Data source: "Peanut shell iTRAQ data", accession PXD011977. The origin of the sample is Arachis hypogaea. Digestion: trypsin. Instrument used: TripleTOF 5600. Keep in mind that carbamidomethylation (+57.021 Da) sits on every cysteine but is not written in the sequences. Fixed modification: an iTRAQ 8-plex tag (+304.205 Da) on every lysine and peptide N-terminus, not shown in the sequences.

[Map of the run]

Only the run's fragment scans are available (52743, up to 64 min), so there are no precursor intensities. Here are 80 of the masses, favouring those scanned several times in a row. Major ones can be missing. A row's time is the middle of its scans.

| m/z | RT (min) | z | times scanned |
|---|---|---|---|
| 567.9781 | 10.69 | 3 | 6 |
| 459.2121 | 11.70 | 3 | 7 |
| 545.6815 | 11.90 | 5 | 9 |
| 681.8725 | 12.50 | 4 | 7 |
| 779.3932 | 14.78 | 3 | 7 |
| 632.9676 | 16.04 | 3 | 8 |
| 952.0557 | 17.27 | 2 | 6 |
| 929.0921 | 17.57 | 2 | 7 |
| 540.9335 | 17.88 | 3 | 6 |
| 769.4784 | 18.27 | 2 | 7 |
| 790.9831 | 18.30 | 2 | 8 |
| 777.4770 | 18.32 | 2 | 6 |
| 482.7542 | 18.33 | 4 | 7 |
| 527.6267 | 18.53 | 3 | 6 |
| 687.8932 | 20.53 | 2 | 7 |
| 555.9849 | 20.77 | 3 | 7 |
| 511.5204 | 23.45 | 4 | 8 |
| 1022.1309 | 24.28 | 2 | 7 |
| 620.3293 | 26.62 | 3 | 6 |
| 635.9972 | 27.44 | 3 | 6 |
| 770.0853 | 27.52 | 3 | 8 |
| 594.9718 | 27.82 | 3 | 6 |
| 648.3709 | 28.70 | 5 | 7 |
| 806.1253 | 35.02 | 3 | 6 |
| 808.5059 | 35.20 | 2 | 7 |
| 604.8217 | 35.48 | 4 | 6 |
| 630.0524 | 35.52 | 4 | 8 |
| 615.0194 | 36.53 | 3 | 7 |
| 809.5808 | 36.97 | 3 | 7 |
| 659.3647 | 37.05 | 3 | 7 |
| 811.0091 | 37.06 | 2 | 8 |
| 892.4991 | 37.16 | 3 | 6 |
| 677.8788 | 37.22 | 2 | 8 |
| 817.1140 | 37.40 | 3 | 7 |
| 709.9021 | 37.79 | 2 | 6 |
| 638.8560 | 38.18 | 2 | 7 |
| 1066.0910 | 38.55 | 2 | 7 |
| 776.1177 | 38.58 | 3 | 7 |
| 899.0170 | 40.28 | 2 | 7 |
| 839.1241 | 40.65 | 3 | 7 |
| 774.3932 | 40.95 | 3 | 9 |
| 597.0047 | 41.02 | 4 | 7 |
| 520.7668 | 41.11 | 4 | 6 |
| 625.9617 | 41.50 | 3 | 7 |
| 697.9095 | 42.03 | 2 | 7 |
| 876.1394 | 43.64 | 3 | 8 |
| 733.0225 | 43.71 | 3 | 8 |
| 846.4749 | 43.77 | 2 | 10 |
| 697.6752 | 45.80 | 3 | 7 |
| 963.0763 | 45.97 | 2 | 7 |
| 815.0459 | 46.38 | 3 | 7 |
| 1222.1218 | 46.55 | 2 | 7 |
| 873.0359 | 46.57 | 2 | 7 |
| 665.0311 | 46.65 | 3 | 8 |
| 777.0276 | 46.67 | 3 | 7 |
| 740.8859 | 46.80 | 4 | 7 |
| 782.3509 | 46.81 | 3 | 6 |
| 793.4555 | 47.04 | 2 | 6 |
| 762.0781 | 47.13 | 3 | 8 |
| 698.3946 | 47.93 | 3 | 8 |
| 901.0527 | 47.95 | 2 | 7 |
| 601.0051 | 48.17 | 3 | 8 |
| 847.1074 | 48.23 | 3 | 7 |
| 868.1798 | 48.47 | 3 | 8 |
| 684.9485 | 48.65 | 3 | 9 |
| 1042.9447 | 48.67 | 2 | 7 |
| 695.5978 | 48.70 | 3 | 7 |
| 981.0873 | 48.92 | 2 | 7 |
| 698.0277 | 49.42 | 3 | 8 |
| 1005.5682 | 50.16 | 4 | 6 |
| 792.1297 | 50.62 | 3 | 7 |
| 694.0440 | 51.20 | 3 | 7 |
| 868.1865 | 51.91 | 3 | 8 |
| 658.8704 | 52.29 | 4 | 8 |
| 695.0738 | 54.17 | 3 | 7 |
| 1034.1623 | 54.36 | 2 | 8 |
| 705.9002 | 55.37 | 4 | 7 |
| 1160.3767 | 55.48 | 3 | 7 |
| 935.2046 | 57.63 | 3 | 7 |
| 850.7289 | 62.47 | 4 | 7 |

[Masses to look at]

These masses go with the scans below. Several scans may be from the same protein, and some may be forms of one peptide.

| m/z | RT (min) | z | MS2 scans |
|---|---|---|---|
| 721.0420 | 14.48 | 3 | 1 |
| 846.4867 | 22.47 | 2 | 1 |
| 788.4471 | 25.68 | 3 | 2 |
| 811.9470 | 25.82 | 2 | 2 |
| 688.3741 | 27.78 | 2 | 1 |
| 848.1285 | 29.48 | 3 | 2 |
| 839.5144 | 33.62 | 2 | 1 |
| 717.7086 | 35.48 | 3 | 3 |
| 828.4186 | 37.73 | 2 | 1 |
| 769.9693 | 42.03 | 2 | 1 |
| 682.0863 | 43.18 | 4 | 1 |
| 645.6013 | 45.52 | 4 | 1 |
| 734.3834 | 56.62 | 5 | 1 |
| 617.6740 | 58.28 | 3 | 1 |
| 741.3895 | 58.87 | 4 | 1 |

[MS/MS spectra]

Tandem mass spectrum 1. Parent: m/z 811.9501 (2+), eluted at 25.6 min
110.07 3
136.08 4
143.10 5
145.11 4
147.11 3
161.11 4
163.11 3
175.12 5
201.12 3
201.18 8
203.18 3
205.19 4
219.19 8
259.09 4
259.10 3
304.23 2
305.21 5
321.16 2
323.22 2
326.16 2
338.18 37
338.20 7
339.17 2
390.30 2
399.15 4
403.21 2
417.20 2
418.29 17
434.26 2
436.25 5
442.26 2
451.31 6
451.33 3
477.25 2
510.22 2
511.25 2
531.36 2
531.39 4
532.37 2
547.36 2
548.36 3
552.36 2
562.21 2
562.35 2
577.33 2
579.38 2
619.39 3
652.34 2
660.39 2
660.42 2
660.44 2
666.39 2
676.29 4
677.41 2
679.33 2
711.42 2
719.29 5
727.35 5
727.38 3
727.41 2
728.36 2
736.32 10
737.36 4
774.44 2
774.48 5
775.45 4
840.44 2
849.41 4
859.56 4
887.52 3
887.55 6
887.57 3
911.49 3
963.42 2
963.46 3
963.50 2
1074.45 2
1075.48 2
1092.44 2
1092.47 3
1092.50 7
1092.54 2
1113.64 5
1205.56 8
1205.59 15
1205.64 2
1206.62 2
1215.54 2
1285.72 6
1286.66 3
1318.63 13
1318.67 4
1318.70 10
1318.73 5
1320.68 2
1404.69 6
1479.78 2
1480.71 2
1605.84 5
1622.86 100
Fragment annotation: 136.08 = imm(Y) | 175.12 = y1 | 338.18 = y2 | 390.30 = a1 | 399.15 = internal-PEGD | 418.29 = b1 | 531.39 = b2 | 562.21 = internal-PEGDY | 660.42 = b3 | 719.29 = y6-NH3 | 736.32 = y6 | 774.48 = b4 | 849.41 = y7 | 859.56 = a5 | 887.55 = b5 | 963.46 = y8 | 1075.48 = y9-NH3 | 1092.50 = y9 | 1113.64 = b7 | 1205.59 = y10 | 1285.72 = b9 | 1622.86 = precursor
Best match: LIENLPEGDYR
Reliability: 0.99

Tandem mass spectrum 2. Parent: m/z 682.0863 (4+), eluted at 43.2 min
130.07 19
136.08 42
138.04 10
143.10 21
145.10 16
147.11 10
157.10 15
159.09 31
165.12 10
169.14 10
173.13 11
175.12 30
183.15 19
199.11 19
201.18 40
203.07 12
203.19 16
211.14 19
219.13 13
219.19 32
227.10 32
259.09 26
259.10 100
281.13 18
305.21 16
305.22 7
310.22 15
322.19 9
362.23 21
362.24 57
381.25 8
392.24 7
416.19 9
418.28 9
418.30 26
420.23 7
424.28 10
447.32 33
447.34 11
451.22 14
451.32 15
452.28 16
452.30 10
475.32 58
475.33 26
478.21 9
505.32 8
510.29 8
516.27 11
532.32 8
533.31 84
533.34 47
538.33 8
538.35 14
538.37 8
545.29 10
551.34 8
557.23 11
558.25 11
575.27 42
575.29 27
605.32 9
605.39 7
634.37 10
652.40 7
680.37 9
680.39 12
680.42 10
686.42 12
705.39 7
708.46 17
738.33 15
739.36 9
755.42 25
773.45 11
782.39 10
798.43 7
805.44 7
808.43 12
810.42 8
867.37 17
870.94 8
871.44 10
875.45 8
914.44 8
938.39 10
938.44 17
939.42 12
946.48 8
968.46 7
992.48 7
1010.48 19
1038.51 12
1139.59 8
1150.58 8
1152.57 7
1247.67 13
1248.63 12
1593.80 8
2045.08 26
Fragment annotation: 136.08 = imm(Y) | 175.12 = y1 | 305.21 = tag ion | 418.30 = b1 | 505.32 = a2 | 533.31 = b2 | 558.25 = y5-NH3 | 575.27 = y5 | 652.40 = a3 | 680.39 = b3 | 738.33 = y6 | 808.43 = b4 | 867.37 = y7 | 992.48 = b6-H2O | 1010.48 = b6 | 1150.58 = y10
Best match: LDFQSDEPELPLVAEYPSSER
Reliability: 0.90

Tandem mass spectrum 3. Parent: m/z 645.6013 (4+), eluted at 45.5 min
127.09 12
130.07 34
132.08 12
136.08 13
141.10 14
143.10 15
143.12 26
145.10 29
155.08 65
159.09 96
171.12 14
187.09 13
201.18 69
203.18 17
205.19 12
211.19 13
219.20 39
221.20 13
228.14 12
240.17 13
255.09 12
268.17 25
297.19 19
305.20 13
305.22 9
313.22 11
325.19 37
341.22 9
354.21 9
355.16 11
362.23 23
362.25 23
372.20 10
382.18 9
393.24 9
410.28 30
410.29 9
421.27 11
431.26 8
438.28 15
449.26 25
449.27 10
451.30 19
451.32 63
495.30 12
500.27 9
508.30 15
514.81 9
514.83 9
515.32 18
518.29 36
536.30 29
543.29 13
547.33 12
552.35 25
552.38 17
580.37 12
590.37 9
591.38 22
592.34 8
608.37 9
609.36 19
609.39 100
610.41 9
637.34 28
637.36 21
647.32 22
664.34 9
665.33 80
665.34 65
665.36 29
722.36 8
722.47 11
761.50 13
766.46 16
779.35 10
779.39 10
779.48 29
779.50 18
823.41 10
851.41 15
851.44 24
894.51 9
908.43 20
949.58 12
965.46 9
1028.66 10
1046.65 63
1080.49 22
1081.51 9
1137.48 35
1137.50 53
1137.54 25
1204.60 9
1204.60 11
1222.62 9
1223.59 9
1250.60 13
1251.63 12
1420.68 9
Fragment annotation: 159.09 = imm(W) | 268.17 = internal-GLP | 341.22 = internal-GLIG | 362.23 = b1 | 421.27 = a2 | 431.26 = b2-H2O | 438.28 = y6-NH3++ | 449.26 = b2 | 451.32 = y1 | 508.30 = a3 | 514.81 = y8-H2O++ | 515.32 = y8-NH3++ | 518.29 = b3-H2O | 536.30 = b3 | 580.37 = y9++ | 591.38 = y3-H2O | 609.39 = y3 | 647.32 = b4-H2O | 665.34 = b4 | 722.47 = y4 | 779.50 = y5 | 851.41 = b5 | 908.43 = b6 | 965.46 = b7 | 1028.66 = y8-H2O | 1046.65 = y8 | 1080.49 = b8 | 1137.50 = b9 | 1250.60 = b10 | 1420.68 = b12
Best match: GSSEWGGDGLIGLPGLGLGTK
Reliability: 0.99

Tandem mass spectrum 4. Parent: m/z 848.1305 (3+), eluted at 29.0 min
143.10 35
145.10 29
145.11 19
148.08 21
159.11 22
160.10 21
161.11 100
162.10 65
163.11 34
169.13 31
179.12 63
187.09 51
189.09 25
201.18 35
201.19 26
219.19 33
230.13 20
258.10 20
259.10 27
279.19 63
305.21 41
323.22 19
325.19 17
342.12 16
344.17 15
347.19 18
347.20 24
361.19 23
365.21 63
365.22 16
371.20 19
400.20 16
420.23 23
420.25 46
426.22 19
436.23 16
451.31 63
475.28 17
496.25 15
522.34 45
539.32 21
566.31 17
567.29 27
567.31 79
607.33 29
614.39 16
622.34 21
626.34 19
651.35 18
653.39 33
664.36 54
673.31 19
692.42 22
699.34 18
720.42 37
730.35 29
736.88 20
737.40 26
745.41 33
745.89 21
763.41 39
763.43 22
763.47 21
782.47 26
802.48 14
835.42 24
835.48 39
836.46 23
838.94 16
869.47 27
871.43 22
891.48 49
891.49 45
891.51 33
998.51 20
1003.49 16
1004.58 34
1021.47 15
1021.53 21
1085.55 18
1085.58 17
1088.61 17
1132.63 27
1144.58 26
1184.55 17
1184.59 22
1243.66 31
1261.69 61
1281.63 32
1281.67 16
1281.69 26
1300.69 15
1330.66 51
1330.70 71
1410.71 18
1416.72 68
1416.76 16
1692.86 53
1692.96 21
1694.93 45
Fragment annotation: 305.21 = tag ion | 325.19 = internal-PVQ | 451.31 = y1 | 539.32 = a2 | 567.31 = b2 | 653.39 = y3 | 664.36 = b3 | 745.41 = b4-H2O | 763.43 = b4 | 869.47 = y5 | 891.49 = b5 | 998.51 = y6 | 1004.58 = b6 | 1085.55 = y7 | 1132.63 = b7 | 1184.59 = y8 | 1243.66 = b8-H2O | 1261.69 = b8 | 1281.67 = y9 | 1410.71 = y10
Best match: DFPVQLQEPVSESEMAK
Reliability: 0.99

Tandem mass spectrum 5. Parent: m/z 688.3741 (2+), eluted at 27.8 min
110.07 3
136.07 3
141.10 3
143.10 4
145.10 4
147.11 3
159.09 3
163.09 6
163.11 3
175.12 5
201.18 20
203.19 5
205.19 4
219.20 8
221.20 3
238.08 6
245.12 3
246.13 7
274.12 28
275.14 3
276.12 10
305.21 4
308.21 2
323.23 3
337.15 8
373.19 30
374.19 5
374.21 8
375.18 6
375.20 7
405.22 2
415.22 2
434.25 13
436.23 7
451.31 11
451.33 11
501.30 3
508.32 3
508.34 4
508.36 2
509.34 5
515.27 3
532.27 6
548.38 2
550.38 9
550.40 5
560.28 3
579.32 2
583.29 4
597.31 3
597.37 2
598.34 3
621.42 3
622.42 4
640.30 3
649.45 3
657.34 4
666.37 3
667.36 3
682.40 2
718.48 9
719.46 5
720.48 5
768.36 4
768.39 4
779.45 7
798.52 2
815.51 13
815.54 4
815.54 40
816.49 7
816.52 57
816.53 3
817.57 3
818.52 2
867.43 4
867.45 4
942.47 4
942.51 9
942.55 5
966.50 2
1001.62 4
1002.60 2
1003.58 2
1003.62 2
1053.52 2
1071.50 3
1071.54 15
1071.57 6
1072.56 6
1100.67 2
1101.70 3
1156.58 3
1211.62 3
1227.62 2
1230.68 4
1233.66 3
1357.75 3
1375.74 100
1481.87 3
Fragment annotation: 136.07 = imm(Y) | 175.12 = y1 | 245.12 = y2-NH3 | 434.25 = b1 | 579.32 = y5 | 597.31 = b2 | 666.37 = y6 | 682.40 = a3 | 779.45 = y7 | 942.51 = y8
Best match: EYLSGFISR
Reliability: 0.90

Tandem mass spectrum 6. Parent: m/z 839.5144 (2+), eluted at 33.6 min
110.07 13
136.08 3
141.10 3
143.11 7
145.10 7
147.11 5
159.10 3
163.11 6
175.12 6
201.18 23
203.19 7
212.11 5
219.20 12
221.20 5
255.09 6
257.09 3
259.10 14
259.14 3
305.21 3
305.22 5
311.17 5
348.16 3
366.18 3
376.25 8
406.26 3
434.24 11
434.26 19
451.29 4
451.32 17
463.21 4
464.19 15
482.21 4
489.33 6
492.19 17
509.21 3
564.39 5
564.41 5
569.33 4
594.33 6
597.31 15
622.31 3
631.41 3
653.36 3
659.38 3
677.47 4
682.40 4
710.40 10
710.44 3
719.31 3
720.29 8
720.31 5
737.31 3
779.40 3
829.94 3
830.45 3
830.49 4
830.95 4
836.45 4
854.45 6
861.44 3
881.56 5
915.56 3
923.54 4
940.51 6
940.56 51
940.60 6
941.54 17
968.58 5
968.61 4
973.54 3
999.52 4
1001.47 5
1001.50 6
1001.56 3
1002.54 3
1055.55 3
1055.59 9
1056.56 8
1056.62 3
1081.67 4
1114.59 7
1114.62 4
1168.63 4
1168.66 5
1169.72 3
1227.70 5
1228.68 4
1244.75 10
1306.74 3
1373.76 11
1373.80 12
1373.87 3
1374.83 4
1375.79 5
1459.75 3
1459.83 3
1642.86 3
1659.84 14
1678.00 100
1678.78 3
Fragment annotation: 136.08 = imm(Y) | 406.26 = a1 | 434.26 = b1 | 451.32 = y1 | 564.41 = y2 | 569.33 = a2 | 597.31 = b2 | 677.47 = y3 | 682.40 = a3 | 710.40 = b3 | 830.49 = precursor-H2O++ | 836.45 = b5-H2O | 854.45 = b5 | 881.56 = y5 | 968.61 = y6 | 1001.50 = b6 | 1081.67 = y7 | 1114.62 = b7 | 1227.70 = b8 | 1244.75 = y8 | 1678.00 = precursor
Best match: EYLSGFILK
Reliability: 0.99

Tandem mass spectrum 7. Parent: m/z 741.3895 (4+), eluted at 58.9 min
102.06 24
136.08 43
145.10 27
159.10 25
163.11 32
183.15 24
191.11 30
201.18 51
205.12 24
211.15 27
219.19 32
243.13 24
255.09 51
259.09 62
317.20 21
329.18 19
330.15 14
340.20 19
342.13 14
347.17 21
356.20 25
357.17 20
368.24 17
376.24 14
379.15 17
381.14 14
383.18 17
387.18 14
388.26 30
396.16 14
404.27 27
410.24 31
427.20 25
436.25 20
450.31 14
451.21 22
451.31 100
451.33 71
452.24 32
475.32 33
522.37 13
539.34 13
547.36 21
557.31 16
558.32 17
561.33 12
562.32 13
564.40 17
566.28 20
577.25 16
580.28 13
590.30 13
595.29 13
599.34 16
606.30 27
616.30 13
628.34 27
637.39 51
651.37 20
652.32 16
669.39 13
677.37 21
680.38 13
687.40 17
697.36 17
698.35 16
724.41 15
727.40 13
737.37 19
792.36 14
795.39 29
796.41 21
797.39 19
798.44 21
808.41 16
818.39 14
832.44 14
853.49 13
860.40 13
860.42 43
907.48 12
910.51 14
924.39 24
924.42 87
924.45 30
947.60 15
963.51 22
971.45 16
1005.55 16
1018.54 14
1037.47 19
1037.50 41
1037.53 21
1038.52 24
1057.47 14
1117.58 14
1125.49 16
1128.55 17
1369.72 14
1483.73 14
Fragment annotation: 451.33 = y1 | 452.24 = b1 | 637.39 = y2 | 724.41 = y3 | 795.39 = b4 | 860.42 = b5-CH4SO | 924.42 = b5 | 963.51 = y15++ | 1037.50 = b6 | 1369.72 = y10
Best match: M(+15.99)LDDEIPLAQFAVAFEGASWK
Reliability: 0.90

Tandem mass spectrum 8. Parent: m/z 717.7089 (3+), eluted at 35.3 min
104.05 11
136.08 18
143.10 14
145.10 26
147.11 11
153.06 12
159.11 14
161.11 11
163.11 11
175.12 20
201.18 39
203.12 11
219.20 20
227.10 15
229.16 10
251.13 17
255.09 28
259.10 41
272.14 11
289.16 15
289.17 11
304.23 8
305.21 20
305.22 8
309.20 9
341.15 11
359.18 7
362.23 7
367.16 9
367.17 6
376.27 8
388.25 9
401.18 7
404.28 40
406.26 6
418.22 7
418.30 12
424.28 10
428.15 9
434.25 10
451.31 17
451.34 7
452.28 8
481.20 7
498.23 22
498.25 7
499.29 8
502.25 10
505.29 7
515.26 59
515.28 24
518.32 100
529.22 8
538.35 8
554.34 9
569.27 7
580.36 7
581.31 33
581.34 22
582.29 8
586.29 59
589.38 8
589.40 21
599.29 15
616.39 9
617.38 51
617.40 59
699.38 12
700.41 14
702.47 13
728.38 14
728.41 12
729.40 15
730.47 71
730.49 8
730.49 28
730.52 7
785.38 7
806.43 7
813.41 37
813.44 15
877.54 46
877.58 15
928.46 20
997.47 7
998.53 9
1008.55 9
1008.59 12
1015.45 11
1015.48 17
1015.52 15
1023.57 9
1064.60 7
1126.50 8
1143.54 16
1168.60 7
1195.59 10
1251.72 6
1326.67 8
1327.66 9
Fragment annotation: 104.05 = imm(M) | 272.14 = y2-NH3 | 289.16 = y2 | 341.15 = internal-PEN | 401.18 = y3-NH3 | 404.28 = b1 | 498.23 = y4-NH3 | 515.26 = y4 | 518.32 = b2 | 569.27 = y5-NH3 | 586.29 = y5 | 589.40 = a3 | 617.40 = b3 | 699.38 = y6 | 730.49 = b4 | 813.41 = y8 | 877.54 = b5 | 928.46 = y9 | 997.47 = y10-H2O | 1008.59 = b6 | 1015.48 = y10 | 1126.50 = y11-NH3 | 1143.54 = y11
Best match: VNVLFMQSDGGLAPENR
Reliability: 0.99

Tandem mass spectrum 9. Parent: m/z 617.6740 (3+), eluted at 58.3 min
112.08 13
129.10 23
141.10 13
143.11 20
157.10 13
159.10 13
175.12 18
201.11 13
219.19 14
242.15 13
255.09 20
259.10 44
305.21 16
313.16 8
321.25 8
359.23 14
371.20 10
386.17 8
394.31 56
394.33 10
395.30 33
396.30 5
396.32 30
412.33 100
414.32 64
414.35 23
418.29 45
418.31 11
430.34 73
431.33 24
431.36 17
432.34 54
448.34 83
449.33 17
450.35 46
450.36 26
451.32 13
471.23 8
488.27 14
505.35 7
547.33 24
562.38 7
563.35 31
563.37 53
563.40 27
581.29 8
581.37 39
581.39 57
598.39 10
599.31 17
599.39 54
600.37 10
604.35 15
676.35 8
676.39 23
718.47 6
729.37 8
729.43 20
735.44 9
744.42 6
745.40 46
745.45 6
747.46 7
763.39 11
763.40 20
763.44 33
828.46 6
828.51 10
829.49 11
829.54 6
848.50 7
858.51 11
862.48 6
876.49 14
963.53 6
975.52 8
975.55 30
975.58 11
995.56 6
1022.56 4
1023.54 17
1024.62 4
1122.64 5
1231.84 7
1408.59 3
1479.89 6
Fragment annotation: 175.12 = y1 | 305.21 = tag ion | 359.23 = y3 | 418.29 = b1 | 488.27 = y4 | 547.33 = b2 | 599.31 = y5-NH3 | 676.39 = b3 | 729.43 = y6 | 745.40 = b4-H2O | 763.40 = b4 | 828.51 = y7 | 876.49 = b5 | 975.55 = y8 | 995.56 = a6 | 1023.54 = b6 | 1122.64 = b7
Best match: LEESIFVLQELAR
Reliability: 0.99

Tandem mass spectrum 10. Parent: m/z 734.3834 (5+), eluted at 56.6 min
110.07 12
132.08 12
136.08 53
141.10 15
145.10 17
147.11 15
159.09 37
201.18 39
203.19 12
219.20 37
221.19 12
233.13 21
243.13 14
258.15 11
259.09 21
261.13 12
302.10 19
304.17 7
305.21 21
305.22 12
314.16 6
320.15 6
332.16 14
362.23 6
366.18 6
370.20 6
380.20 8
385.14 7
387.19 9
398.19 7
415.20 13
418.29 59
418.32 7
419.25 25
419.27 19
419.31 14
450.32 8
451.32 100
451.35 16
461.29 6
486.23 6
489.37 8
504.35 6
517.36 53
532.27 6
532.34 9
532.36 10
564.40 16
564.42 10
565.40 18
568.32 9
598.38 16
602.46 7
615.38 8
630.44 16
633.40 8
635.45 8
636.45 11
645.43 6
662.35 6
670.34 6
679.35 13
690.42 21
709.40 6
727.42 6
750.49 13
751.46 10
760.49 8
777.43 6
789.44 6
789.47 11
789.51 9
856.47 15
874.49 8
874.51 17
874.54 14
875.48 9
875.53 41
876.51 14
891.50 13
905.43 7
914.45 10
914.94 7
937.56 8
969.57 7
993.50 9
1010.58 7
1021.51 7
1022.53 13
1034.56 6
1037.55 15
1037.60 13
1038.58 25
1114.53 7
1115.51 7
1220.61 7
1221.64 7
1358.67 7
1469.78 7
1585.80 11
Fragment annotation: 159.09 = imm(W) | 305.21 = tag ion | 419.25 = b1 | 451.32 = y1 | 504.35 = a2 | 532.34 = b2 | 598.38 = y2 | 615.38 = b3-H2O | 670.34 = b10-H2O++ | 679.35 = b10++ | 727.42 = y3 | 789.47 = b5 | 856.47 = y4 | 914.45 = b15++ | 969.57 = y5 | 993.50 = y25+++ | 1021.51 = b17++ | 1034.56 = b8 | 1114.53 = b19++ | 1585.80 = b12
Best match: NLTGVMGGWHLDAGNVDEGIASSLLEEFK
Reliability: 0.99

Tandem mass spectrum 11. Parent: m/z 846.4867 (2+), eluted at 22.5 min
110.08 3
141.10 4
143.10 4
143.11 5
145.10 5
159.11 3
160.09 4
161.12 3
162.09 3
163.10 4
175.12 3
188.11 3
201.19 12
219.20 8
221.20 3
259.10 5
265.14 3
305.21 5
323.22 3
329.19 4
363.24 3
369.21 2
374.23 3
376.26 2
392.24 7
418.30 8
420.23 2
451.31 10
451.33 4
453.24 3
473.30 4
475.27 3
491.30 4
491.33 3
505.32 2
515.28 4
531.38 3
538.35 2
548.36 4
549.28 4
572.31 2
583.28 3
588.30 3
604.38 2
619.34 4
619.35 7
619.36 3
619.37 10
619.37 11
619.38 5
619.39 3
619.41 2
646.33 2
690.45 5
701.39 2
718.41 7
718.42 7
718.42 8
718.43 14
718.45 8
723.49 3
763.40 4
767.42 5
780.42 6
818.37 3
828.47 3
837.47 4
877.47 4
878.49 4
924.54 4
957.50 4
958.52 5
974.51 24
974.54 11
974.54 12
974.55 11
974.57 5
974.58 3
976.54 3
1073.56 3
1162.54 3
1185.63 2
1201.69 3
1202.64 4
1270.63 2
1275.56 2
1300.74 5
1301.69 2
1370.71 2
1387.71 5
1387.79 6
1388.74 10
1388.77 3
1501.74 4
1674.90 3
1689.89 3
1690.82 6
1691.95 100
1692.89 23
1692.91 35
Fragment annotation: 175.12 = y1 | 305.21 = tag ion | 329.19 = y3 | 392.24 = b1 | 473.30 = b2-H2O | 515.28 = y4 | 619.37 = b3 | 690.45 = a4 | 718.43 = b4 | 763.40 = y7-NH3 | 780.42 = y7 | 837.47 = precursor-H2O++ | 877.47 = y8 | 957.50 = y9-NH3 | 974.51 = y9 | 1300.74 = y12 | 1691.95 = precursor
Best match: SVQVPPPPAWPGR
Reliability: 0.99

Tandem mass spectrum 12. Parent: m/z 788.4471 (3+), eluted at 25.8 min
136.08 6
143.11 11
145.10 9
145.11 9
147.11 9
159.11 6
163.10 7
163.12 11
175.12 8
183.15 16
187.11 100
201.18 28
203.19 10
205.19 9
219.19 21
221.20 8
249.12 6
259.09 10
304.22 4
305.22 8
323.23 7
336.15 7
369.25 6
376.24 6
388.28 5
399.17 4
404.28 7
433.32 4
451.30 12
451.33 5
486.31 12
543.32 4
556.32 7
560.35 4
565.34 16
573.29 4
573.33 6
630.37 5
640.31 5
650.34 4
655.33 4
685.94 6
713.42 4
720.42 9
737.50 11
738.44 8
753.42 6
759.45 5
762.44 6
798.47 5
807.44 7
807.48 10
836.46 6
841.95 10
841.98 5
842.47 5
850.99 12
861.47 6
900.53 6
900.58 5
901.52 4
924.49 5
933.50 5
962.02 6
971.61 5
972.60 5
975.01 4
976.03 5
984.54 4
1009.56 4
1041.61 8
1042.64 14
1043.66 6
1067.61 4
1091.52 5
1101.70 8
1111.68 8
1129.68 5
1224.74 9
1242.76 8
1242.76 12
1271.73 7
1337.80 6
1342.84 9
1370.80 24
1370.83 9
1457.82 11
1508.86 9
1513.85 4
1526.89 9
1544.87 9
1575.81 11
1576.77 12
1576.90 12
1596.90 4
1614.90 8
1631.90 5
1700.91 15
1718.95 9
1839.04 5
Fragment annotation: 187.11 = y2 | 336.15 = internal-SFT | 369.25 = b1++ | 486.31 = b3++ | 565.34 = b5++ | 720.42 = b8-H2O++ | 737.50 = b1 | 850.99 = b11-H2O++ | 900.58 = b2 | 933.50 = b12++ | 971.61 = b3 | 1042.64 = b4 | 1111.68 = b5-H2O | 1129.68 = b5 | 1224.74 = b6-H2O | 1242.76 = b6 | 1370.83 = b7 | 1526.89 = b9-H2O | 1544.87 = b9 | 1614.90 = b10-NH3 | 1631.90 = b10 | 1700.91 = b11-H2O | 1718.95 = b11
Best match: KYAASLQSSSSFTPIPA
Reliability: 0.99

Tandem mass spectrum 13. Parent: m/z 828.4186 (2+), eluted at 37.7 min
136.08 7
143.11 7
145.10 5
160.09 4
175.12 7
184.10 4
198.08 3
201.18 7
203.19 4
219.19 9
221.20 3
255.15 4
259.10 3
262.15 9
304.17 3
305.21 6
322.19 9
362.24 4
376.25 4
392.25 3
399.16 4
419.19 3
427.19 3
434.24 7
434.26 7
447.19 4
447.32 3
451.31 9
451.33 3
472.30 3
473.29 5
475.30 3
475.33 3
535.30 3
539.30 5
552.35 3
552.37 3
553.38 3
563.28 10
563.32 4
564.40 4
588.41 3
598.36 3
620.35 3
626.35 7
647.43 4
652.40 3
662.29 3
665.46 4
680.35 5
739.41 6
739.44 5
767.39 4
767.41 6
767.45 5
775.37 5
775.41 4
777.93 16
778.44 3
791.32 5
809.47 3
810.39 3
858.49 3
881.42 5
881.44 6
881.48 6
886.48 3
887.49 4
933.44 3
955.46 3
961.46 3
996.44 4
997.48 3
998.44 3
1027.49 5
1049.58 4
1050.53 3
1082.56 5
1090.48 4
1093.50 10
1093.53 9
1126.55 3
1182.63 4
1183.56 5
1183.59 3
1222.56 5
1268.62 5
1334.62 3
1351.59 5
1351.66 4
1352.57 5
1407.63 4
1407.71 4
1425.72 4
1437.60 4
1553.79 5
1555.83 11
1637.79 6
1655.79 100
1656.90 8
Fragment annotation: 322.19 = y2 | 434.26 = b1 | 535.30 = a2 | 775.37 = b4 | 881.44 = y6 | 961.46 = b5 | 996.44 = y7 | 1093.53 = y8 | 1222.56 = y9 | 1334.62 = b8
Best match: EEPDWMLEFR
Reliability: 0.90

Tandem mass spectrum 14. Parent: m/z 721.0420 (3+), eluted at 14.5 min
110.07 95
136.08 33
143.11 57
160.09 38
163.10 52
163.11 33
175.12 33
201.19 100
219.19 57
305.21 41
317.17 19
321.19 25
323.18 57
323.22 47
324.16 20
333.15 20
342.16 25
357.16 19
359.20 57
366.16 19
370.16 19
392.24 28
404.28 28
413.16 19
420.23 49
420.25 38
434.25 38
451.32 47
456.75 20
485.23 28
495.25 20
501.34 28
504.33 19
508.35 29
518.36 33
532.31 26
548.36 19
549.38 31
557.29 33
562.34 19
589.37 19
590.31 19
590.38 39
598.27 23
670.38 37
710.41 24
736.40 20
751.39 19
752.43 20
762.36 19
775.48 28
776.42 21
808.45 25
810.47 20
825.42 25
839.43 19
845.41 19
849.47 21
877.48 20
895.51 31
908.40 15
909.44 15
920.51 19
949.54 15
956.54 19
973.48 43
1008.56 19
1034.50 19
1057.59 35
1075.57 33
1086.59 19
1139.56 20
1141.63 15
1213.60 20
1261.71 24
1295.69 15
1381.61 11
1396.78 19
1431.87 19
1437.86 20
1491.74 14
Fragment annotation: 110.07 = imm(H) | 136.08 = imm(Y) | 175.12 = y1 | 305.21 = tag ion | 420.25 = b1 | 456.75 = b5++ | 557.29 = b2 | 670.38 = b3 | 845.41 = y7 | 973.48 = y8 | 1086.59 = y9 | 1491.74 = y12
Best match: DHLQNYIQTHYTAPR
Reliability: 0.98

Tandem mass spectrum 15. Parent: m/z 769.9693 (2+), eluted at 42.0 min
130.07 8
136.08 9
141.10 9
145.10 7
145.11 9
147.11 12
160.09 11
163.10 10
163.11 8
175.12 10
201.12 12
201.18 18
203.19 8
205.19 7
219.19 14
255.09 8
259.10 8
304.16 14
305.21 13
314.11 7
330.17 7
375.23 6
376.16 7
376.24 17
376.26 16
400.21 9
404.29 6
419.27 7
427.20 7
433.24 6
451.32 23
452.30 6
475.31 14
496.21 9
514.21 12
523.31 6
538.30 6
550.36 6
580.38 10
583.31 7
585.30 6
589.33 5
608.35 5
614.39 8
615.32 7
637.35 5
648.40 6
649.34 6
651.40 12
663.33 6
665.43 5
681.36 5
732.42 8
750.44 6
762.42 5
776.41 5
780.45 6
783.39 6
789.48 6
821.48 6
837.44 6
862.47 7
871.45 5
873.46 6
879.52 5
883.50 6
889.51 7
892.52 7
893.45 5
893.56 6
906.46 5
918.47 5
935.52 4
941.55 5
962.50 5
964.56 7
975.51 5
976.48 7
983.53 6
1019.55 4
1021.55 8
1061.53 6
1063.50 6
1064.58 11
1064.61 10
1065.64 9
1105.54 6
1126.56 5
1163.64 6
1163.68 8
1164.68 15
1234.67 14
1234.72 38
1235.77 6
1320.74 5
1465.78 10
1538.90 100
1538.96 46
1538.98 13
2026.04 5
Fragment annotation: 136.08 = imm(Y) | 175.12 = y1 | 305.21 = tag ion | 375.23 = y3 | 376.24 = b1 | 475.31 = b2 | 538.30 = y4 | 750.44 = y6 | 789.48 = b6 | 821.48 = y7 | 892.52 = y8 | 1064.61 = y10 | 1163.68 = y11 | 1164.68 = b9
Best match: AVTAAAVIYSLR
Reliability: 0.90

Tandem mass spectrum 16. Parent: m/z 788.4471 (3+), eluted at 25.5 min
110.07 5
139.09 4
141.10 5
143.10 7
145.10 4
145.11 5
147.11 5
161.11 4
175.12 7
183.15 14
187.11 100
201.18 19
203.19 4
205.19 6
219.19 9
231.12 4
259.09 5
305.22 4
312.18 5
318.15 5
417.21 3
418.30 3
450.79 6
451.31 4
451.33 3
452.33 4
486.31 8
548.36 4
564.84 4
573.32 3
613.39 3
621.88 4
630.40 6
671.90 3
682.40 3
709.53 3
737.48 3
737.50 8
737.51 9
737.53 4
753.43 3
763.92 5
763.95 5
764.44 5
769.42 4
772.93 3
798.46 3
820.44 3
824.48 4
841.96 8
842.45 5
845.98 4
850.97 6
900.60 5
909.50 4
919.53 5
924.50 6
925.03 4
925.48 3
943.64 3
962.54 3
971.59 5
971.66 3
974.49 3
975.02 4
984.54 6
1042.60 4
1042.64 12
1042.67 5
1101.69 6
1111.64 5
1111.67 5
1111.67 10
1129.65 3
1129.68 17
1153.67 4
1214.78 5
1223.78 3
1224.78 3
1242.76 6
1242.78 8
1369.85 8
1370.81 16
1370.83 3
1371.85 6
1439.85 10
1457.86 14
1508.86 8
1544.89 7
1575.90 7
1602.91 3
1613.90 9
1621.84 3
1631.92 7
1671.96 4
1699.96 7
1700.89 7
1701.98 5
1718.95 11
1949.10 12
Same precursor as scan 12 and at about the same time. The peaks in common include scan 12's b4, b5, b6, b7, b9, b10, b11 and y2.
Fragment annotation: 187.11 = y2 | 450.79 = b2++ | 486.31 = b3++ | 621.88 = b6++ | 709.53 = a1 | 737.51 = b1 | 763.95 = b9-H2O++ | 764.44 = b9-NH3++ | 850.97 = b11-H2O++ | 924.50 = b12-H2O++ | 975.02 = b13-H2O++ | 1042.64 = b4 | 1111.67 = b5-H2O | 1129.68 = b5 | 1242.76 = b6 | 1370.83 = b7 | 1439.85 = b8-H2O | 1457.86 = b8 | 1544.89 = b9 | 1613.90 = b10-H2O | 1631.92 = b10 | 1718.95 = b11
Best match: KYAASLQSSSSFTPIPA
Reliability: 0.99

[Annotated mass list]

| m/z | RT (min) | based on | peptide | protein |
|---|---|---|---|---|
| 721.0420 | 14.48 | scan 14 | DHLQNYIQTHYTAPR | mitochondrial processing peptidase (A0A445CG04) |
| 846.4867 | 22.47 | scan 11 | SVQVPPPPAWPGR | 1-deoxy-D-xylulose-5-phosphate reductoisomerase (A0A445EQ23) |
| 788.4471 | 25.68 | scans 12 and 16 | KYAASLQSSSSFTPIPA | 1-deoxy-D-xylulose-5-phosphate reductoisomerase (A0A445EQ23) |
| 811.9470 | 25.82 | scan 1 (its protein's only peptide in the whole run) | LIENLPEGDYR | SWIM-type domain-containing protein (A0A445DAI2) (rests on one peptide) |
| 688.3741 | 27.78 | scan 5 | EYLSGFISR | a variant or close relative of 5-oxoprolinase (A0A445BAM1) |
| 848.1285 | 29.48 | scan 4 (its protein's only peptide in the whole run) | DFPVQLQEPVSESEMAK | Exonuclease domain-containing protein (A0A445ET00) (rests on one peptide) |
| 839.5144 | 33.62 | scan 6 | EYLSGFILK | 5-oxoprolinase (A0A445BAM1) |
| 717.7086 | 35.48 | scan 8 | VNVLFMQSDGGLAPENR | 5-oxoprolinase (A0A445BAM1) |
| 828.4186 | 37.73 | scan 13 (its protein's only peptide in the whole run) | EEPDWMLEFR | Uncharacterized protein (A0A445CV56) (rests on one peptide) |
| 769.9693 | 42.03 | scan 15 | AVTAAAVIYSLR | 5-oxoprolinase (A0A445BAM1) |
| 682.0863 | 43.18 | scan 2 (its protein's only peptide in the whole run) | LDFQSDEPELPLVAEYPSSER | Sec16 Sec23-binding domain-containing protein (A0A445A6Z6) (rests on one peptide) |
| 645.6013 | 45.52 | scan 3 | GSSEWGGDGLIGLPGLGLGTK | PUM-HD domain-containing protein (A0A445BVE3) |
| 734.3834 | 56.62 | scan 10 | NLTGVMGGWHLDAGNVDEGIASSLLEEFK | PUM-HD domain-containing protein (A0A445BVE3) |
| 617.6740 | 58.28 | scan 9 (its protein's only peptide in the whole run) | LEESIFVLQELAR | Protein MON2 homolog (A0A444XM27) (rests on one peptide) |
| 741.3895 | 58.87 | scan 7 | M(+15.99)LDDEIPLAQFAVAFEGASWK | mitochondrial processing peptidase (A0A445CG04) |

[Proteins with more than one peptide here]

- Scans 3 and 10: 2 peptides of PUM-HD domain-containing protein (Ahy_A08g039146, A0A445BVE3). These scans cover residues 189-209 and 684-712 of its 1078 residues.
- Scans 5, 6, 8 and 15: 4 peptides of 5-oxoprolinase (Ahy_A10g050848, A0A445BAM1) or of its close relatives.
- Scans 7 and 14: 2 peptides of mitochondrial processing peptidase (Ahy_A07g036377, A0A445CG04). These scans cover residues 263-277 and 327-347 of its 530 residues.
- Scans 11, 12 and 16: 2 peptides of 1-deoxy-D-xylulose-5-phosphate reductoisomerase (Ahy_A01g001970, A0A445EQ23). These scans cover residues 51-63 and 457-473 of its 473 residues.